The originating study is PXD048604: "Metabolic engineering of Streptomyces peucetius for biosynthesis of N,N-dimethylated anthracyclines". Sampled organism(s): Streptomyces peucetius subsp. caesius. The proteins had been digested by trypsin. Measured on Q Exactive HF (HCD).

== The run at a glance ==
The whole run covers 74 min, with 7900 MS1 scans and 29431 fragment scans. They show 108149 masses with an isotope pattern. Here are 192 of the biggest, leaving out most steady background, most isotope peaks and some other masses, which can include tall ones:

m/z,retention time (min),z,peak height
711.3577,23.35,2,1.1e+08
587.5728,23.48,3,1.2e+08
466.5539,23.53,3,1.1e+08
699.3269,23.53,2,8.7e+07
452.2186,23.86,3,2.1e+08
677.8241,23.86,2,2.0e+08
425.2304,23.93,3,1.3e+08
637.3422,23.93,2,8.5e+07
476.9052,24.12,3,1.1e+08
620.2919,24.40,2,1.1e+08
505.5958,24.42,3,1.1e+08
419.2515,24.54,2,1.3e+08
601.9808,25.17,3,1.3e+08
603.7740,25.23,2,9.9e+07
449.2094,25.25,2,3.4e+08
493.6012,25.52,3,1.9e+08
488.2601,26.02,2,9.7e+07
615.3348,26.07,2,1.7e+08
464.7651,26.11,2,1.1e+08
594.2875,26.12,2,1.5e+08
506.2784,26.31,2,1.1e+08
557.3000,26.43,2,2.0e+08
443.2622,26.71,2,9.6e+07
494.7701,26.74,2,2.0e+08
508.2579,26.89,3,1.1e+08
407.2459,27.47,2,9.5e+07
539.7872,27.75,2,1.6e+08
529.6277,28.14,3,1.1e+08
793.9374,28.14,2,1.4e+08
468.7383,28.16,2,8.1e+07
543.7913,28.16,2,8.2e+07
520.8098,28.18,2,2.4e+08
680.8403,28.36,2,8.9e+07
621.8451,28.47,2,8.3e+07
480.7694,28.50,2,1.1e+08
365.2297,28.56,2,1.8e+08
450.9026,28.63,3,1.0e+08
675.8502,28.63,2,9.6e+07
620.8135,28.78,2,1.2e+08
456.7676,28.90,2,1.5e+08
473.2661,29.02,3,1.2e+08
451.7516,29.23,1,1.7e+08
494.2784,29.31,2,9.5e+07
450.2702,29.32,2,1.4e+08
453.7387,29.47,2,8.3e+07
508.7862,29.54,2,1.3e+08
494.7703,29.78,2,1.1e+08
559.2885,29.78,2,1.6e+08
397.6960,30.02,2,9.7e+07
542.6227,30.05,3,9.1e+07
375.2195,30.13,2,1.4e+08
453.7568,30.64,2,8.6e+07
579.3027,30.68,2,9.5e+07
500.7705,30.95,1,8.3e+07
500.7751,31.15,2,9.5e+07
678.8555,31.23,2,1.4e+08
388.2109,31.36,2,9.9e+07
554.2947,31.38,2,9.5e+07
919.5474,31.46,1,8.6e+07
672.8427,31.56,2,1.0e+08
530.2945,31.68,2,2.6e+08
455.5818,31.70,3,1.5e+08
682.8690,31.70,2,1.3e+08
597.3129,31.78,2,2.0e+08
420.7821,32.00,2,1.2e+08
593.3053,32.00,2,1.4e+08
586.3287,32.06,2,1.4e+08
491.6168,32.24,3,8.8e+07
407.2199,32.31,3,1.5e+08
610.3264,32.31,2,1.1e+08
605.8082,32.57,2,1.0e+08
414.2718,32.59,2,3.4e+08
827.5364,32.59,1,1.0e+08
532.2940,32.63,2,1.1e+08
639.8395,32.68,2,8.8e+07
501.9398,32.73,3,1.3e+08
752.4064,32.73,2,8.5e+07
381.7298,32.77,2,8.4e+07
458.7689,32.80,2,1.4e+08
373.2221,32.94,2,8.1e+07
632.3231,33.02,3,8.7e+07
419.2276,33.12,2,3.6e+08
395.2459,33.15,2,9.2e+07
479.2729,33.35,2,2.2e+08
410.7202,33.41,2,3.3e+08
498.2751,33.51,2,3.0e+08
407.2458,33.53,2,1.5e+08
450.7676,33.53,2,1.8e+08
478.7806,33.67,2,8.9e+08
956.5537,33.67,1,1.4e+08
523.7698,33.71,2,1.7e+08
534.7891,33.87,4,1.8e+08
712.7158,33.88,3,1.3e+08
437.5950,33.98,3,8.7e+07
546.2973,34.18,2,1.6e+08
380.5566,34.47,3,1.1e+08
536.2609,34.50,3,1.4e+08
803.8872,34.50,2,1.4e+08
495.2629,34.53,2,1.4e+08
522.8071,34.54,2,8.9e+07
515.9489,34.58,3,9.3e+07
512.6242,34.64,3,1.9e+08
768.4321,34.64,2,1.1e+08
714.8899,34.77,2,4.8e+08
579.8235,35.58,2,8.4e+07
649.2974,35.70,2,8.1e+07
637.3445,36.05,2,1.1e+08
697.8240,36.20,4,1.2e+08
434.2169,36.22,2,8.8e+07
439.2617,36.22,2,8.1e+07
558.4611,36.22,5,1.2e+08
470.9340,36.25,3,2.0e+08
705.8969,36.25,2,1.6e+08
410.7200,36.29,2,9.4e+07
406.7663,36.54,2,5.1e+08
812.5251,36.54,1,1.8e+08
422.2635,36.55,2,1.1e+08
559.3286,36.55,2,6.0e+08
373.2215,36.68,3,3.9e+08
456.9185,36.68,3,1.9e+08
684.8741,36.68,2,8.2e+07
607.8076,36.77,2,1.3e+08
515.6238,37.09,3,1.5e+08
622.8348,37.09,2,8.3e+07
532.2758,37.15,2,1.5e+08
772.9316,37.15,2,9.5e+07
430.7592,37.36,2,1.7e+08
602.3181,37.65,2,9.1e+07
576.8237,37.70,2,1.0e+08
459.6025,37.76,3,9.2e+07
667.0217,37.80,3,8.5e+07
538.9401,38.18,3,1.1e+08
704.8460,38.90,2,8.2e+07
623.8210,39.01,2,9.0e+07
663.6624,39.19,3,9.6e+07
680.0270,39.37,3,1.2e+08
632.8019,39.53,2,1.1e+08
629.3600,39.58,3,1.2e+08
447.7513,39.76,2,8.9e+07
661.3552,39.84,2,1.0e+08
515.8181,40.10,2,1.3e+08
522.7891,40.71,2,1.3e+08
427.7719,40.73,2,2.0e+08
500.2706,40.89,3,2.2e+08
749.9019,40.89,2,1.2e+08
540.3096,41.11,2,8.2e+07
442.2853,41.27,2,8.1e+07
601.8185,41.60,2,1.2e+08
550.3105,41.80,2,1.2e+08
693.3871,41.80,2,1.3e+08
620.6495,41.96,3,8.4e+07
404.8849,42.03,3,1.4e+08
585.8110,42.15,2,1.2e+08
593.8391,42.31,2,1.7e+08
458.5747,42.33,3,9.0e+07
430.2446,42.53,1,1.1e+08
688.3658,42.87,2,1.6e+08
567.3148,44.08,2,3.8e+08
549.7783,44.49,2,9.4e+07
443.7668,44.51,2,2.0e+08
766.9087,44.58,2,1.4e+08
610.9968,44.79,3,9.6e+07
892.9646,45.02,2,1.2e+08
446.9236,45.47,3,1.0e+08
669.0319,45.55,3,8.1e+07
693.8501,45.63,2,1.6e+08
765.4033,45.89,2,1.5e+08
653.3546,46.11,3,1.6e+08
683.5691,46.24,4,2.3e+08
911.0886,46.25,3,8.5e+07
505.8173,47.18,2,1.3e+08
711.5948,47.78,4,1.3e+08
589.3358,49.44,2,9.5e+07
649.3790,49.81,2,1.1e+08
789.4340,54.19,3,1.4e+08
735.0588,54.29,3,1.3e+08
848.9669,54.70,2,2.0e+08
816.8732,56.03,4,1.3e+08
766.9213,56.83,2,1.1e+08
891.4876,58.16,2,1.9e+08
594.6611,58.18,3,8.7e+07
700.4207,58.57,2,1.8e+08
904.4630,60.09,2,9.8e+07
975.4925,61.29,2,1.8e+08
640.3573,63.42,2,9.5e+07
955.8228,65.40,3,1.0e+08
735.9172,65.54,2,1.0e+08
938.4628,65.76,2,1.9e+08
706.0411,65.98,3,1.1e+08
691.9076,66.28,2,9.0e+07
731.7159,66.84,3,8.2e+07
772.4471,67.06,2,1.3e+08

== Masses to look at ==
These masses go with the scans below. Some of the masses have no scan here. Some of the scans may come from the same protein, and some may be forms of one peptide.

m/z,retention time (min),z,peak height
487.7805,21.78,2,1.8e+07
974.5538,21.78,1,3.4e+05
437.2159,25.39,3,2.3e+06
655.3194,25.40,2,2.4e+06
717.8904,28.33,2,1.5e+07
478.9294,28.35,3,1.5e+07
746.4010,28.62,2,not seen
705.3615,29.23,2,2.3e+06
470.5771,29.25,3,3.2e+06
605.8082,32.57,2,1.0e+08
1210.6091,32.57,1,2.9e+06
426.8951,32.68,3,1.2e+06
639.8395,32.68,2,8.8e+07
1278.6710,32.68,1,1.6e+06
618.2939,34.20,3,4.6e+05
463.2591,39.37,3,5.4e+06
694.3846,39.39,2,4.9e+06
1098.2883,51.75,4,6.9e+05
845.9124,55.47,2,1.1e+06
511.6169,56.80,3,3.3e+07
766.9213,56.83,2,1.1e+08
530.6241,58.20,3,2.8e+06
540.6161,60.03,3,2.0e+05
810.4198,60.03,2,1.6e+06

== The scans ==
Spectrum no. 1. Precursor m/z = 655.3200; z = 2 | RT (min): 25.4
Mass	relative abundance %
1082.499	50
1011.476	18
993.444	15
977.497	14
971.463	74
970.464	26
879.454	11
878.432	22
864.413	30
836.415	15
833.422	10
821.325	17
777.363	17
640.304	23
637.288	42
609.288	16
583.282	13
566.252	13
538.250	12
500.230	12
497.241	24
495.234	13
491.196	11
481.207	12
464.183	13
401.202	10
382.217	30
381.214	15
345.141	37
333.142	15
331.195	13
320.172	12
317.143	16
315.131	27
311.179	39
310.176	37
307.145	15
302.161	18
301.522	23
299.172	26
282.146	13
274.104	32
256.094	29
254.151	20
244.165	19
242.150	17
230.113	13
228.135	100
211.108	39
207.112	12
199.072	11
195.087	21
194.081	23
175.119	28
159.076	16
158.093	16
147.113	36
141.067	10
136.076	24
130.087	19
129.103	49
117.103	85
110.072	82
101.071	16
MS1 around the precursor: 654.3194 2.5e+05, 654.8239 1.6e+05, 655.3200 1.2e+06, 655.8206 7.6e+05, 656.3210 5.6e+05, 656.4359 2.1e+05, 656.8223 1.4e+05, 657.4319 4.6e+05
Sequence: VQASFHGHIQDA
Match probability: 99%
Close rivals: none
Protein: Roadblock/LC7 domain-containing protein (OGH68_34535, A0ABY6IGD3)
What each peak is: 228.135 [b2] | 110.072 [imm(H)] | 1082.499 [y10] | 211.108 [b2-NH3] | 864.413 [b8] | 315.131 [y3-H2O] | 299.172 [b3] | 640.304 [y6] | 1011.476 [y9] | 777.363 [y7] | 101.071 [imm(Q)] | 333.142 [y3] | 836.415 [a8] | 993.444 [y9-H2O] | 977.497 [b9] | 566.252 [y5-NH3] | 583.282 [y5] | 282.146 [b3-NH3]

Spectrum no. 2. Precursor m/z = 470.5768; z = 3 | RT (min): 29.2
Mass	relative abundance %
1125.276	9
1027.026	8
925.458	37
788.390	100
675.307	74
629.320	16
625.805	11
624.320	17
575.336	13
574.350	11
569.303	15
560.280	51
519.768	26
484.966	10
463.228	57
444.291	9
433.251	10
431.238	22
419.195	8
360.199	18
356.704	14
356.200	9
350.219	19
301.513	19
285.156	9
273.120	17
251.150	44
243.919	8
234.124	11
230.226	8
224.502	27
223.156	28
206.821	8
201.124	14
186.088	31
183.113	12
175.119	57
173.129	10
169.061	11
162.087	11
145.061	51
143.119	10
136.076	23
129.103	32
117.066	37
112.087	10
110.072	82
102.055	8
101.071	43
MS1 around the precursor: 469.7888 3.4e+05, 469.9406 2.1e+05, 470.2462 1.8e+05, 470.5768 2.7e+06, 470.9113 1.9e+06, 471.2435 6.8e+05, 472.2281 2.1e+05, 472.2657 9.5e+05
Sequence: SGQVLHLDEANAR
Match probability: 99%
Close rivals: none
What each peak is: 788.390 [y7] | 110.072 [imm(H)] | 675.307 [y6] | 175.119 [y1] | 463.228 [y8(2+)] | 560.280 [y5] | 145.061 [b2] | 251.150 [LH internal] | 101.071 [imm(Q)] | 117.066 [a2] | 925.458 [y8] | 186.088 [GQ internal] | 223.156 [LH-CO internal] | 519.768 [y9(2+)] | 431.238 [y4] | 350.219 [VLH internal] | 360.199 [y3] | 273.120 [b3] | 569.303 [y10(2+)] | 112.087 [imm(R-NH3)] | 285.156 [GQV internal] | 102.055 [imm(E)]

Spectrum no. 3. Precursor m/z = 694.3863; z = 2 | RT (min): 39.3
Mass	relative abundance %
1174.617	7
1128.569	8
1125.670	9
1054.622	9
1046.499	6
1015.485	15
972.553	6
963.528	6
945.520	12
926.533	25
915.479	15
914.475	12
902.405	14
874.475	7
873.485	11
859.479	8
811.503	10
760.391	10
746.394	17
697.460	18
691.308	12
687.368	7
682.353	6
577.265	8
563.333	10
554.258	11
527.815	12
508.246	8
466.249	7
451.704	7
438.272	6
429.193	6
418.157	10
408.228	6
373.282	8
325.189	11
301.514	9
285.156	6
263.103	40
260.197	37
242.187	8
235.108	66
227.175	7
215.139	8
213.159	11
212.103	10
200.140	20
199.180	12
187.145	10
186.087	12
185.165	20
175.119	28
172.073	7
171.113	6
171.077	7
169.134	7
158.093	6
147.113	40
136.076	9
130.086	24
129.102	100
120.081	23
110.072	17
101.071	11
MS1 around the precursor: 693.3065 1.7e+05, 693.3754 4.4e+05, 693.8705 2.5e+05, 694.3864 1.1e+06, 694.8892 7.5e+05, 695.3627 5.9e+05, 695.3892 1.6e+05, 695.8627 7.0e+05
Sequence: DFAKDNPNLIIK
Match probability: 99%
Close rivals: none
Protein: Large ribosomal subunit protein uL10 (rplJ, A0ABY6I9W9)
What each peak is: 129.102 [y1-H2O] | 235.108 [a2] | 263.103 [b2] | 147.113 [y1] | 260.197 [y2] | 926.533 [y8] | 130.086 [y1-NH3] | 120.081 [imm(F)] | 200.140 [AK internal] | 697.460 [y6] | 1015.485 [b9] | 902.405 [b8] | 527.815 [y9(2+)] | 691.308 [b6] | 199.180 [LI-CO internal] | 325.189 [PNL internal] | 563.333 [y10(2+)] | 811.503 [y7] | 212.103 [NP internal] | 1054.622 [y9] | 1125.670 [y10] | 373.282 [y3] | 577.265 [b5] | 1128.569 [b10] | 508.246 [b9(2+)] | 242.187 [y2-H2O] | 451.704 [b8(2+)] | 227.175 [LI internal] | 438.272 [PNLI internal]

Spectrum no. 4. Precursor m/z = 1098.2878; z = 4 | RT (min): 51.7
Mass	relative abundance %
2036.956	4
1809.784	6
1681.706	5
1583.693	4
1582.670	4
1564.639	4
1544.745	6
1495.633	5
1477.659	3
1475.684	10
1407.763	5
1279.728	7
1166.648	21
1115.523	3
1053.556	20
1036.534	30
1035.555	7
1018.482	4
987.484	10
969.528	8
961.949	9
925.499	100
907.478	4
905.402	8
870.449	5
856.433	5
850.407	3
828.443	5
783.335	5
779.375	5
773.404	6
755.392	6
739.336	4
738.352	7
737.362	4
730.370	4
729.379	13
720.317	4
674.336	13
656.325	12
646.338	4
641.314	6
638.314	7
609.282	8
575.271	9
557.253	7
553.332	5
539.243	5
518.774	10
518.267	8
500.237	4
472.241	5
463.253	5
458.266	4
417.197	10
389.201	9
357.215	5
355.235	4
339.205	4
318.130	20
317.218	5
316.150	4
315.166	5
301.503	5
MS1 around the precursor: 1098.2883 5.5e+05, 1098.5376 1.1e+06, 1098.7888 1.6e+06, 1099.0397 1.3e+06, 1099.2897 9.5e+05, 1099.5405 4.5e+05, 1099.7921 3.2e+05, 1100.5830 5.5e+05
Sequence: no peptide assigned

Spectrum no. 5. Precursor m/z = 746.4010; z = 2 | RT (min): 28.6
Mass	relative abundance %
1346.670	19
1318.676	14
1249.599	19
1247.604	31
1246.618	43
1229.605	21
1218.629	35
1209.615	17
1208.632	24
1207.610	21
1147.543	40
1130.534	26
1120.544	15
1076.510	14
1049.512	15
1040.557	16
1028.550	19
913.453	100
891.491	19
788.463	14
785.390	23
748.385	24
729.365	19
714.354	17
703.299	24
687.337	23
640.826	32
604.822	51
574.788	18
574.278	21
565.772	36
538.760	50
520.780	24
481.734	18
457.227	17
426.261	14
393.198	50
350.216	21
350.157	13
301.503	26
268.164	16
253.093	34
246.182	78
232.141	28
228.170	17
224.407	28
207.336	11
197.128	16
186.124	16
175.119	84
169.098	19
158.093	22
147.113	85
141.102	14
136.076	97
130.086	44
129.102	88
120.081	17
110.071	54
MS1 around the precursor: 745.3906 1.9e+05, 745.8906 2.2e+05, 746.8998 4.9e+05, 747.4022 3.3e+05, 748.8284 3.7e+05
Sequence: RSLGE[+57.0215]NAQYAVVK
Match probability: 25%
Close rivals: [+57.0215]-RSLGENAQYAVVK (15%); none of these (60%)
Positional isomers that this scan does not fully resolve.
Protein: Large ribosomal subunit protein uL10 (rplJ, A0ABY6I9W9), if the peptide is right
What each peak is (first sequence): 913.453 [b8] | 136.076 [imm(Y)] | 129.102 [y1-H2O] | 147.113 [y1] | 246.182 [y2] | 393.198 [b7(2+)] | 538.760 [b9(2+)] | 130.086 [y1-NH3] | 1246.618 [b11] | 1147.543 [b10] | 1218.629 [a11] | 1130.534 [b10-NH3] | 785.390 [b7] | 574.278 [b10(2+)] | 714.354 [b6] | 457.227 [b8(2+)] | 228.170 [y2-H2O] | 1318.676 [y12-NH3] | 1076.510 [b9]

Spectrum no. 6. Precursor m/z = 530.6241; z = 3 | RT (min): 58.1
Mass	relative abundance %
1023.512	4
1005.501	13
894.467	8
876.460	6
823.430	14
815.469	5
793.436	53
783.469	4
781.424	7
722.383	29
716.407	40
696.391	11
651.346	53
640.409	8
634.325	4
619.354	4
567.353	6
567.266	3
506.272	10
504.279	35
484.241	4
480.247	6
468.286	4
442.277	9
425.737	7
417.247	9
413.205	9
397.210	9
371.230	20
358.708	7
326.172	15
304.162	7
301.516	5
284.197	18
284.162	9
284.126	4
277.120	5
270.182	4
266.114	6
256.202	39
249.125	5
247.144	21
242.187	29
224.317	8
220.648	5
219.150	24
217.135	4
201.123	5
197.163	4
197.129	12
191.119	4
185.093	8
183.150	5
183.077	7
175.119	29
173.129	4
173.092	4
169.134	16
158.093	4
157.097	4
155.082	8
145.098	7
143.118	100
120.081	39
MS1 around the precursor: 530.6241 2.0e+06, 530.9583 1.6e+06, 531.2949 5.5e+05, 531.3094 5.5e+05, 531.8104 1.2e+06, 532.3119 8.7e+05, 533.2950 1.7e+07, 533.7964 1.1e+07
Sequence: [+57.0215]-ILSPVEATAFSLER
Match probability: 70%
Close rivals: none of these (30%)
What each peak is: 143.118 [a1] | 651.346 [y5] | 256.202 [a2] | 120.081 [imm(F)] | 504.279 [y4] | 722.383 [y6] | 175.119 [y1] | 371.230 [b3] | 284.197 [b2] | 169.134 [PV-CO internal] | 326.172 [PVE internal] | 823.430 [y7] | 1005.501 [y9-H2O] | 197.129 [PV internal] | 696.391 [b6] | 284.162 [SPV internal] | 413.205 [SPVE internal] | 417.247 [y3] | 397.210 [PVEA internal] | 894.467 [y8] | 155.082 [AT-H2O internal] | 185.093 [SP internal] | 145.098 [AT-CO internal] | 304.162 [y2] | 567.353 [b5] | 876.460 [y8-H2O] | 201.123 [LS internal] | 173.129 [LS-CO internal] | 157.097 [SP-CO internal] | 173.092 [AT internal] | 468.286 [b4] | 158.093 [y1-NH3] | 1023.512 [y9] | 634.325 [y5-NH3]

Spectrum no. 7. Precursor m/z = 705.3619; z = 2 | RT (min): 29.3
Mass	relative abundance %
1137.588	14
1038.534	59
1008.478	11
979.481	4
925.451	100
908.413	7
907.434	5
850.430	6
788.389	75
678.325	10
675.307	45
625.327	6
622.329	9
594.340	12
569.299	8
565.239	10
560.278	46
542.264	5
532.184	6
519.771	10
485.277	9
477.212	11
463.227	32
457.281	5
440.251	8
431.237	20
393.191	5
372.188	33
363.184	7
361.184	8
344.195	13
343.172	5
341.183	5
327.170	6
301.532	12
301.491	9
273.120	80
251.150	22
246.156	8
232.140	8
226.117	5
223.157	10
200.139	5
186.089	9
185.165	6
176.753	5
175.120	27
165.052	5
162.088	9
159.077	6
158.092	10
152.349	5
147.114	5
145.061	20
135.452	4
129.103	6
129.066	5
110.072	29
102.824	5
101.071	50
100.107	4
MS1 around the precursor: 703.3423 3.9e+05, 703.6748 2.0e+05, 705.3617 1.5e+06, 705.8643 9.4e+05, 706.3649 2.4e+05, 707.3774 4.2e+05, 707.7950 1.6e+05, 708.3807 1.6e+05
The same neutral mass as scan 2, in a different charge state and at about the same time. Recurring here: that scan's y4, y5, y6, y7, y8, y8(2+), y9(2+) and y10(2+).
Sequence: SGQVLHLDEANAR
Match probability: 99%
Close rivals: none
What each peak is: 925.451 [y8] | 273.120 [b3] | 788.389 [y7] | 1038.534 [y9] | 101.071 [imm(Q)] | 560.278 [y5] | 675.307 [y6] | 372.188 [b4] | 463.227 [y8(2+)] | 110.072 [imm(H)] | 175.120 [y1] | 251.150 [LH internal] | 431.237 [y4] | 145.061 [b2] | 344.195 [a4] | 594.340 [a6] | 519.771 [y9(2+)] | 223.157 [LH-CO internal] | 158.092 [y1-NH3] | 622.329 [b6] | 485.277 [b5] | 186.089 [GQ internal] | 246.156 [y2] | 569.299 [y10(2+)] | 908.413 [y8-NH3] | 343.172 [y3-NH3] | 542.264 [y5-H2O] | 907.434 [y8-H2O] | 979.481 [b9]
Likely interfering peptide: TGDQGTTALGDMSR [z=2] - 159.077 [b2] | 393.191 [y3] | 565.239 [y5] | 678.325 [y6] | 1008.478 [y10]

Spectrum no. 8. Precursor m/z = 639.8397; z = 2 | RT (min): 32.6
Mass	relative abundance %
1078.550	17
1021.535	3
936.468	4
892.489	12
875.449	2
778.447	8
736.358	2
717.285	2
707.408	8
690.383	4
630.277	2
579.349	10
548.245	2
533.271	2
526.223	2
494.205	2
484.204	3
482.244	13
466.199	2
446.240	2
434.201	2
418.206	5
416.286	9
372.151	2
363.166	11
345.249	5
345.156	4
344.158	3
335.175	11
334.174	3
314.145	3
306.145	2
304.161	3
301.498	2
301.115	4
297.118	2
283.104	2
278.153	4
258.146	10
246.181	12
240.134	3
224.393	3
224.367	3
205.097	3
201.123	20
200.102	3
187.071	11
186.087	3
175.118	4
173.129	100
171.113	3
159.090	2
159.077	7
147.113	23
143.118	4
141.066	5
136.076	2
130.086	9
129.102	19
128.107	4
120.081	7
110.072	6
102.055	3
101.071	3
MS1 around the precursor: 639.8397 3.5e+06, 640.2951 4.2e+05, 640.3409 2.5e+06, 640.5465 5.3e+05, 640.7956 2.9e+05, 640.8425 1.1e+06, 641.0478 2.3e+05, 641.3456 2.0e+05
Sequence: SLGENAQYAVVK
Match probability: 99%
Close rivals: none
Protein: Large ribosomal subunit protein uL10 (rplJ, A0ABY6I9W9)
What each peak is: 173.129 [a2] | 147.113 [y1] | 201.123 [b2] | 129.102 [y1-H2O] | 1078.550 [y10] | 246.181 [y2] | 892.489 [y8] | 187.071 [GE internal] | 363.166 [AQY internal] | 579.349 [y5] | 258.146 [b3] | 416.286 [y4] | 130.086 [y1-NH3] | 778.447 [y7] | 707.408 [y6] | 159.077 [GE-CO internal] | 345.249 [y3] | 690.383 [y6-NH3] | 301.115 [GEN internal] | 143.118 [LG-CO internal] | 240.134 [b3-H2O] | 314.145 [NAQ internal] | 101.071 [imm(Q)] | 186.087 [NA internal] | 484.204 [b5-NH3] | 334.174 [YAV internal] | 171.113 [LG internal] | 1021.535 [y9] | 102.055 [imm(E)] | 200.102 [AQ internal] | 372.151 [GENA internal] | 136.076 [imm(Y)] | 434.201 [AQYA internal] | 283.104 [GEN-H2O internal]

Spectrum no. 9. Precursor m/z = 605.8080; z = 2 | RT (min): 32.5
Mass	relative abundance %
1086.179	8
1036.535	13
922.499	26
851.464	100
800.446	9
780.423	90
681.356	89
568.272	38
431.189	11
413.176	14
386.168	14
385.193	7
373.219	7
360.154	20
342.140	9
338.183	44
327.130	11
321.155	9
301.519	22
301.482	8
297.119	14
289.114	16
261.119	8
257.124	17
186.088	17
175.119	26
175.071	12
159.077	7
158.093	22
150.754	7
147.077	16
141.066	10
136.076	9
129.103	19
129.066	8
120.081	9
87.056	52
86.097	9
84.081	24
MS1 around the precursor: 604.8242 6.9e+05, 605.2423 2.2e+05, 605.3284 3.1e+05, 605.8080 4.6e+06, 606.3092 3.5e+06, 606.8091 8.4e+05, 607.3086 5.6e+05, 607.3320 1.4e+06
Sequence: SSNAAVLTEYR
Match probability: 99%
Close rivals: none
Protein: Large ribosomal subunit protein uL10 (rplJ, A0ABY6I9W9)
What each peak is: 851.464 [y7] | 780.423 [y6] | 681.356 [y5] | 87.056 [imm(N)] | 338.183 [y2] | 568.272 [y4] | 922.499 [y8] | 175.119 [y1] | 158.093 [y1-NH3] | 360.154 [b4] | 257.124 [NAA internal] | 186.088 [NA internal] | 289.114 [b3] | 147.077 [a2] | 413.176 [b5-H2O] | 1036.535 [y9] | 175.071 [b2] | 431.189 [b5] | 342.140 [b4-H2O] | 136.076 [imm(Y)] | 321.155 [y2-NH3] | 86.097 [imm(L/I)] | 261.119 [a3]

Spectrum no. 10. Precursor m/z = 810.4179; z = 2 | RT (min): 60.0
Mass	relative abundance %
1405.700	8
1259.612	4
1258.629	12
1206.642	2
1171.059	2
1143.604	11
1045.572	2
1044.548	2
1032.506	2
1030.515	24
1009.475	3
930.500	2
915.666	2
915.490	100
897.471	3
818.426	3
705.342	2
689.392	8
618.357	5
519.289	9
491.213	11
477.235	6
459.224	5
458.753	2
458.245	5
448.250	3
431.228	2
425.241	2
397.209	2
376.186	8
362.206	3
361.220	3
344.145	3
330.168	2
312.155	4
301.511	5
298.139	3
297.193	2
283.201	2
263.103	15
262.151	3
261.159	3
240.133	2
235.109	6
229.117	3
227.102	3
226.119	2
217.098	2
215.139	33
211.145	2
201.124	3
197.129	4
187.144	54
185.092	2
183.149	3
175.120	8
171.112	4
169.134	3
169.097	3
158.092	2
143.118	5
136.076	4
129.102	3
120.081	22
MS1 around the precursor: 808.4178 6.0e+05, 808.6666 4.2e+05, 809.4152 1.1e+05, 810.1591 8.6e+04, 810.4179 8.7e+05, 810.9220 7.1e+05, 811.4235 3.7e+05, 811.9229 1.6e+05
Sequence: TLFDLDPEAVASVSR
Match probability: 99%
Close rivals: none
What each peak is: 915.490 [y9] | 187.144 [a2] | 215.139 [b2] | 1030.515 [y10] | 120.081 [imm(F)] | 263.103 [FD internal] | 1258.629 [y12] | 1143.604 [y11] | 491.213 [FDLD internal] | 519.289 [y5] | 175.120 [y1] | 1405.700 [y13] | 689.392 [y7] | 376.186 [LFD internal] | 477.235 [b4] | 235.109 [FD-CO internal] | 618.357 [y6] | 458.245 [y9(2+)] | 459.224 [b4-H2O] | 143.118 [AV-CO internal] | 197.129 [b2-H2O] | 171.112 [AV internal] | 1259.612 [b12] | 298.139 [PEA internal] | 262.151 [y2] | 229.117 [DL internal] | 362.206 [b3] | 227.102 [PE internal] | 448.250 [y4] | 201.124 [DL-CO internal] | 897.471 [y9-H2O] | 361.220 [y3] | 344.145 [DLD internal] | 261.159 [LF internal] | 818.426 [y8] | 397.209 [PEAV internal] | 431.228 [y4-NH3] | 158.092 [y1-NH3] | 705.342 [b6]

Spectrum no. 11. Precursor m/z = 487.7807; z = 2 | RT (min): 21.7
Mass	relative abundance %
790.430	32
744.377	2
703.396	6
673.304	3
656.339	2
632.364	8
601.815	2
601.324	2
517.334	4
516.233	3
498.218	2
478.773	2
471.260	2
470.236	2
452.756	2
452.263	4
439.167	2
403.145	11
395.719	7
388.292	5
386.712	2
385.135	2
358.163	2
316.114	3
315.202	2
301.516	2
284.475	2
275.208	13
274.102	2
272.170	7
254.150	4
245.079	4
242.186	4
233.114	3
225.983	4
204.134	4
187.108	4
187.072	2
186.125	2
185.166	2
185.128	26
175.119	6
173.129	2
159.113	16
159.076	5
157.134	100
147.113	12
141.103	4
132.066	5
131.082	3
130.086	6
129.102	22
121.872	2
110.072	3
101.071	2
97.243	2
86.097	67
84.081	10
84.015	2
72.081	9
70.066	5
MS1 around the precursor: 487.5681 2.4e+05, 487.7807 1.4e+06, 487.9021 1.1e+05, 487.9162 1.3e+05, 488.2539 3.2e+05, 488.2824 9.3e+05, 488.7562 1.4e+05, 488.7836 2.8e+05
Sequence: ALSADEIKK
Match probability: 99%
Close rivals: none
Protein: Large ribosomal subunit protein uL10 (rplJ, A0ABY6I9W9)
What each peak is: 157.134 [a2] | 86.097 [imm(L/I)] | 790.430 [y7] | 185.128 [b2] | 129.102 [y1-H2O] | 275.208 [y2] | 147.113 [y1] | 403.145 [SADE internal] | 84.081 [imm(K-NH3)] | 632.364 [y5] | 395.719 [y7(2+)] | 130.086 [y1-NH3] | 703.396 [y6] | 159.076 [SA internal] | 388.292 [y3] | 452.263 [y8(2+)] | 517.334 [y4] | 242.186 [IK internal] | 254.150 [b3-H2O] | 245.079 [DE internal] | 131.082 [SA-CO internal] | 316.114 [ADE internal] | 478.773 [prec-H2O(2+)] | 274.102 [SAD internal] | 187.072 [AD internal] | 386.712 [y7-H2O(2+)] | 358.163 [DEI internal]

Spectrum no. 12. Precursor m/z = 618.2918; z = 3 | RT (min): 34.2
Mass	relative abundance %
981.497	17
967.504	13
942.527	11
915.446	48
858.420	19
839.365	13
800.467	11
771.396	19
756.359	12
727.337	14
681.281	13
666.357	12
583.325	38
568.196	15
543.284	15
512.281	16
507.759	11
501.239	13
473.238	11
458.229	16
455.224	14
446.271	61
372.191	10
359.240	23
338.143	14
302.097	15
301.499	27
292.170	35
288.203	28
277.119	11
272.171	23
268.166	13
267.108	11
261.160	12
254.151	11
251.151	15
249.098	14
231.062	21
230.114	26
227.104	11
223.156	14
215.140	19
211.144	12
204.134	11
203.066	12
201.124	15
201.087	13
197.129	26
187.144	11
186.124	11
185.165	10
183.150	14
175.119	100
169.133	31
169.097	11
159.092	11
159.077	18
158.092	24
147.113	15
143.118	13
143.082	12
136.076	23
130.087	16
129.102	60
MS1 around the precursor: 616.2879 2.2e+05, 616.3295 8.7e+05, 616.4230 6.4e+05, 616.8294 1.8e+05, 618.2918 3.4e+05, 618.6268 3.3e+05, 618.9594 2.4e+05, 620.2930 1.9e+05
Sequence: DDAEHLSAVGSGMHSLAR
Match probability: 99%
Close rivals: none
Protein: Roadblock/LC7 domain-containing protein (OGH68_34535, A0ABY6IGD3)
What each peak is: 175.119 [y1] | 446.271 [y4] | 915.446 [y9] | 583.325 [y5] | 292.170 [y5(2+)] | 158.092 [y1-NH3] | 359.240 [y3] | 231.062 [b2] | 858.420 [y8] | 771.396 [y7] | 159.077 [SA internal] | 458.229 [y9(2+)] | 568.196 [b5] | 201.124 [LS internal] | 251.151 [HL internal] | 543.284 [y11(2+)] | 302.097 [b3] | 338.143 [AEH internal] | 249.098 [EH-H2O internal] | 223.156 [HL-CO internal] | 839.365 [b8] | 201.087 [AE internal] | 681.281 [b6] | 203.066 [a2] | 267.108 [EH internal] | 507.759 [y10(2+)]

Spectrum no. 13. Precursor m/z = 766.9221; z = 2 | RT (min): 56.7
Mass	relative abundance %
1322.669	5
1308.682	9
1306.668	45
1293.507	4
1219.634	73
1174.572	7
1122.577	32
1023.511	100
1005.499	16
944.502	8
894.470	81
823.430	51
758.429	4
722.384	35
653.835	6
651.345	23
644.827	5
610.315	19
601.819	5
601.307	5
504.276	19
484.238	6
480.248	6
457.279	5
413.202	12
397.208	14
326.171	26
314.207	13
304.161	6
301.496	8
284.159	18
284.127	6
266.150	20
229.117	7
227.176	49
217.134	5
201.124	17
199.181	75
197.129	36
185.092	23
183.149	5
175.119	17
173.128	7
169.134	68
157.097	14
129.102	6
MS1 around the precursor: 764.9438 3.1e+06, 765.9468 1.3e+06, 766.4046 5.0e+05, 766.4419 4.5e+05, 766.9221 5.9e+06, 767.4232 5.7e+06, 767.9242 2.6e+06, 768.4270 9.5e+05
Sequence: ILSPVEATAFSLER
Match probability: 99%
Close rivals: none
What each peak is: 1023.511 [y9] | 894.470 [y8] | 199.181 [a2] | 1219.634 [y11] | 169.134 [PV-CO internal] | 823.430 [y7] | 227.176 [b2] | 1306.668 [y12] | 197.129 [PV internal] | 722.384 [y6] | 1122.577 [y10] | 326.171 [PVE internal] | 651.345 [y5] | 185.092 [SP internal] | 266.150 [SPV-H2O internal] | 504.276 [y4] | 610.315 [y11(2+)] | 284.159 [SPV internal] | 201.124 [LS internal] | 175.119 [y1] | 1005.499 [y9-H2O] | 397.208 [PVEA internal] | 157.097 [SP-CO internal] | 314.207 [b3] | 413.202 [SPVE internal] | 229.117 [VE internal] | 173.128 [LS-CO internal] | 653.835 [y12(2+)] | 304.161 [y2] | 644.827 [y12-H2O(2+)] | 601.307 [y11-H2O(2+)]

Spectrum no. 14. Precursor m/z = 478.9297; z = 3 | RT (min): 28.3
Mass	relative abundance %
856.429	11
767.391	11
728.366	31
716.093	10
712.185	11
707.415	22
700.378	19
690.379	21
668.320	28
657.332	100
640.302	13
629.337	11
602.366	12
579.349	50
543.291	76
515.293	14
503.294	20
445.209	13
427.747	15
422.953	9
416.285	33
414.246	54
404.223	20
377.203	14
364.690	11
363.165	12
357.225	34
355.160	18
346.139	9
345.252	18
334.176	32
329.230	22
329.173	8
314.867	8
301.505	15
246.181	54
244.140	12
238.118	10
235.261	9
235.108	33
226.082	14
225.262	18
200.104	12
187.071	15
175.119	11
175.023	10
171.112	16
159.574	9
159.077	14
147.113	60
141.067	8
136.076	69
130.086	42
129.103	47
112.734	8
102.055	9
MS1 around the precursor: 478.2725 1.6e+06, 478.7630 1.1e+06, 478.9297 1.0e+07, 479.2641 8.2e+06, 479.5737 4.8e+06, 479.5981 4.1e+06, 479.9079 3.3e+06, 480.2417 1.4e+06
Against scan 8, the neutral mass is about 156.10 Da heavier. Shared peaks include that scan's y1, y2, y3, y4, y5 and y6. Shifted by that mass: scan 8's b2 to 357.225 (b3 here), b3 to 414.246 (b4 here).
Sequence: RSLGENAQYAVVK
Match probability: 99%
Close rivals: none
Protein: Large ribosomal subunit protein uL10 (rplJ, A0ABY6I9W9)
What each peak is: 657.332 [b6] | 543.291 [b5] | 136.076 [imm(Y)] | 147.113 [y1] | 414.246 [b4] | 246.181 [y2] | 579.349 [y5] | 129.103 [y1-H2O] | 130.086 [y1-NH3] | 357.225 [b3] | 416.285 [y4] | 235.108 [YA internal] | 334.176 [YAV internal] | 728.366 [b7] | 329.230 [a3] | 707.415 [y6] | 690.379 [y6-NH3] | 700.378 [a7] | 345.252 [y3] | 171.112 [LG internal] | 187.071 [GE internal] | 159.077 [GE-CO internal] | 515.293 [a5] | 640.302 [b6-NH3] | 363.165 [AQY internal] | 244.140 [b2] | 200.104 [AQ internal] | 364.690 [b7(2+)] | 629.337 [a6] | 856.429 [b8] | 102.055 [imm(E)] | 329.173 [b6(2+)]

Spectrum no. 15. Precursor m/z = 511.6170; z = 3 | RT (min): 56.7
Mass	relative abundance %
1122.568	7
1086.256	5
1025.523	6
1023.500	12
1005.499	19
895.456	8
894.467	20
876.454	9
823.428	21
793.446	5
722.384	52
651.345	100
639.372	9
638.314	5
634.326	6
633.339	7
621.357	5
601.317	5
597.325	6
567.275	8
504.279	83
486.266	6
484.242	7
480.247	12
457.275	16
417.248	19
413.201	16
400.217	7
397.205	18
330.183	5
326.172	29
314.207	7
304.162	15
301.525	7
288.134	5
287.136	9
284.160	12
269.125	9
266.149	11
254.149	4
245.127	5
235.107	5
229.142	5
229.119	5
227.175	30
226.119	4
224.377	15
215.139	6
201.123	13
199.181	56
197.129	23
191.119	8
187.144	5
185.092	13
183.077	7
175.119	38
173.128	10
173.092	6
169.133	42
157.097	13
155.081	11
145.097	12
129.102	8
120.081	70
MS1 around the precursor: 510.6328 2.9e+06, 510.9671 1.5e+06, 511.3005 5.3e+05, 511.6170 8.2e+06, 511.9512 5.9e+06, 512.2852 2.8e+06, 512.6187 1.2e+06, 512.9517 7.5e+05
Same neutral mass as scan 13, in a different charge state and at about the same time. The peaks in common include scan 13's y2, y4, y5, y6, y7, y8, y9 and y10.
Sequence: ILSPVEATAFSLER
Match probability: 99%
Close rivals: none
What each peak is: 651.345 [y5] | 504.279 [y4] | 120.081 [imm(F)] | 199.181 [a2] | 722.384 [y6] | 169.133 [PV-CO internal] | 175.119 [y1] | 227.175 [b2] | 326.172 [y5(2+)] | 197.129 [PV internal] | 823.428 [y7] | 894.467 [y8] | 417.248 [y3] | 1005.499 [y9-H2O] | 397.205 [PVEA internal] | 413.201 [SPVE internal] | 304.162 [y2] | 185.092 [SP internal] | 157.097 [SP-CO internal] | 201.123 [LS internal] | 284.160 [SPV internal] | 145.097 [AT-CO internal] | 1023.500 [y9] | 155.081 [AT-H2O internal] | 266.149 [SPV-H2O internal] | 173.128 [LS-CO internal] | 287.136 [y2-NH3] | 876.454 [y8-H2O] | 639.372 [b6] | 314.207 [b3] | 1122.568 [y10] | 400.217 [y3-NH3] | 633.339 [y5-H2O] | 634.326 [y5-NH3] | 173.092 [AT internal] | 486.266 [y4-H2O] | 229.119 [VE internal] | 793.446 [b8-H2O] | 235.107 [FS internal] | 601.317 [y11-H2O(2+)] | 621.357 [b6-H2O]

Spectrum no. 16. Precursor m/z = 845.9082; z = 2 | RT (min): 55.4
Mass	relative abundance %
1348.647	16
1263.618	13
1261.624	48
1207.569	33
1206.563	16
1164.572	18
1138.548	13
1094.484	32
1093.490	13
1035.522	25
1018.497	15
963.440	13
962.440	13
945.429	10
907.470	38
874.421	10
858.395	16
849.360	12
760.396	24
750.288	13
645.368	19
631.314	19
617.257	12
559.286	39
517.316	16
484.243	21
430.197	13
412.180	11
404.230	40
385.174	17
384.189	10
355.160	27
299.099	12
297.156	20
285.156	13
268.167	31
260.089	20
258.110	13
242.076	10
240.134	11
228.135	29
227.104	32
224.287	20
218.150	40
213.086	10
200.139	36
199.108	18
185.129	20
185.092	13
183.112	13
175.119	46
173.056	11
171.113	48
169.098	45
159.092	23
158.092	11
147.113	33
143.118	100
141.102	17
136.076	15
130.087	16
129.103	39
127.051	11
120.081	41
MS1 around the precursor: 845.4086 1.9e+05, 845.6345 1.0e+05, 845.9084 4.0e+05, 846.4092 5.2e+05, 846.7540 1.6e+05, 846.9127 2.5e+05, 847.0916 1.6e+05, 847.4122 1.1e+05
Sequence: GLGDSPEQFDQLWAK
Match probability: 99%
Close rivals: none
What each peak is: 143.118 [a2] | 1261.624 [y10] | 171.113 [b2] | 120.081 [imm(F)] | 404.230 [y3] | 218.150 [y2] | 129.103 [y1-H2O] | 907.470 [y7] | 200.139 [a3] | 147.113 [y1] | 227.104 [PE internal] | 228.135 [b3] | 355.160 [PEQ internal] | 1035.522 [y8] | 760.396 [y6] | 159.092 [imm(W)] | 260.089 [GDS internal] | 631.314 [y10(2+)] | 645.368 [y5] | 1164.572 [y9] | 199.108 [PE-CO internal] | 130.087 [y1-NH3] | 1348.647 [y11] | 517.316 [y4] | 1018.497 [y8-NH3] | 430.197 [b5] | 185.092 [SP internal] | 258.110 [EQ internal] | 617.257 [PEQFD internal] | 173.056 [GD internal] | 412.180 [b5-H2O] | 242.076 [GDS-H2O internal]

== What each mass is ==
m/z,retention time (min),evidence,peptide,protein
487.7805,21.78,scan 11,ALSADEIKK,rplJ
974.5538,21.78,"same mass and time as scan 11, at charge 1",ALSADEIKK,rplJ
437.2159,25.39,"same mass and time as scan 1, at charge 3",VQASFHGHIQDA,Roadblock/LC7 domain-containing protein (A0ABY6IGD3)
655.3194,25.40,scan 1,VQASFHGHIQDA,Roadblock/LC7 domain-containing protein (A0ABY6IGD3)
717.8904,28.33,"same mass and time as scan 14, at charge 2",RSLGENAQYAVVK,rplJ
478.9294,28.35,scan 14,RSLGENAQYAVVK,rplJ
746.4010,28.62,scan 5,RSLGE[+57.0215]NAQYAVVK (only a guess),"rplJ, if the peptide is right"
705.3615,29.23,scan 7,SGQVLHLDEANAR,-
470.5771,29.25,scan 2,SGQVLHLDEANAR,-
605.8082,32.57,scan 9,SSNAAVLTEYR,rplJ
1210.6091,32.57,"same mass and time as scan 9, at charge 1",SSNAAVLTEYR,rplJ
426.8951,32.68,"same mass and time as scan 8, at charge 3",SLGENAQYAVVK,rplJ
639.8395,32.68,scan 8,SLGENAQYAVVK,rplJ
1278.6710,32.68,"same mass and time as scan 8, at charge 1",SLGENAQYAVVK,rplJ
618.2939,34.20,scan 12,DDAEHLSAVGSGMHSLAR,Roadblock/LC7 domain-containing protein (A0ABY6IGD3)
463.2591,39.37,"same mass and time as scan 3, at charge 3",DFAKDNPNLIIK,rplJ
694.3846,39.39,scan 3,DFAKDNPNLIIK,rplJ
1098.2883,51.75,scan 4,not assigned,-
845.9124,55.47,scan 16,GLGDSPEQFDQLWAK,-
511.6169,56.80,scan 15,ILSPVEATAFSLER,-
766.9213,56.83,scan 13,ILSPVEATAFSLER,-
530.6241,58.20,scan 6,[+57.0215]-ILSPVEATAFSLER (uncertain),-
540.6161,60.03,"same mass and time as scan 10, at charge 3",TLFDLDPEAVASVSR,-
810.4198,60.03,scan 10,TLFDLDPEAVASVSR,-

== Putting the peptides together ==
- Scans 1 and 12: 2 peptides of Roadblock/LC7 domain-containing protein (OGH68_34535, A0ABY6IGD3). These scans cover residues 47-64 and 132-143 of its 143 residues.
- Scans 3, 8, 9, 11 and 14: 5 peptides of Large ribosomal subunit protein uL10 (rplJ, A0ABY6I9W9). These scans cover residues 19-29, 41-53, 95-106 and 114-122 of its 176 residues. Scan 5 may belong here too.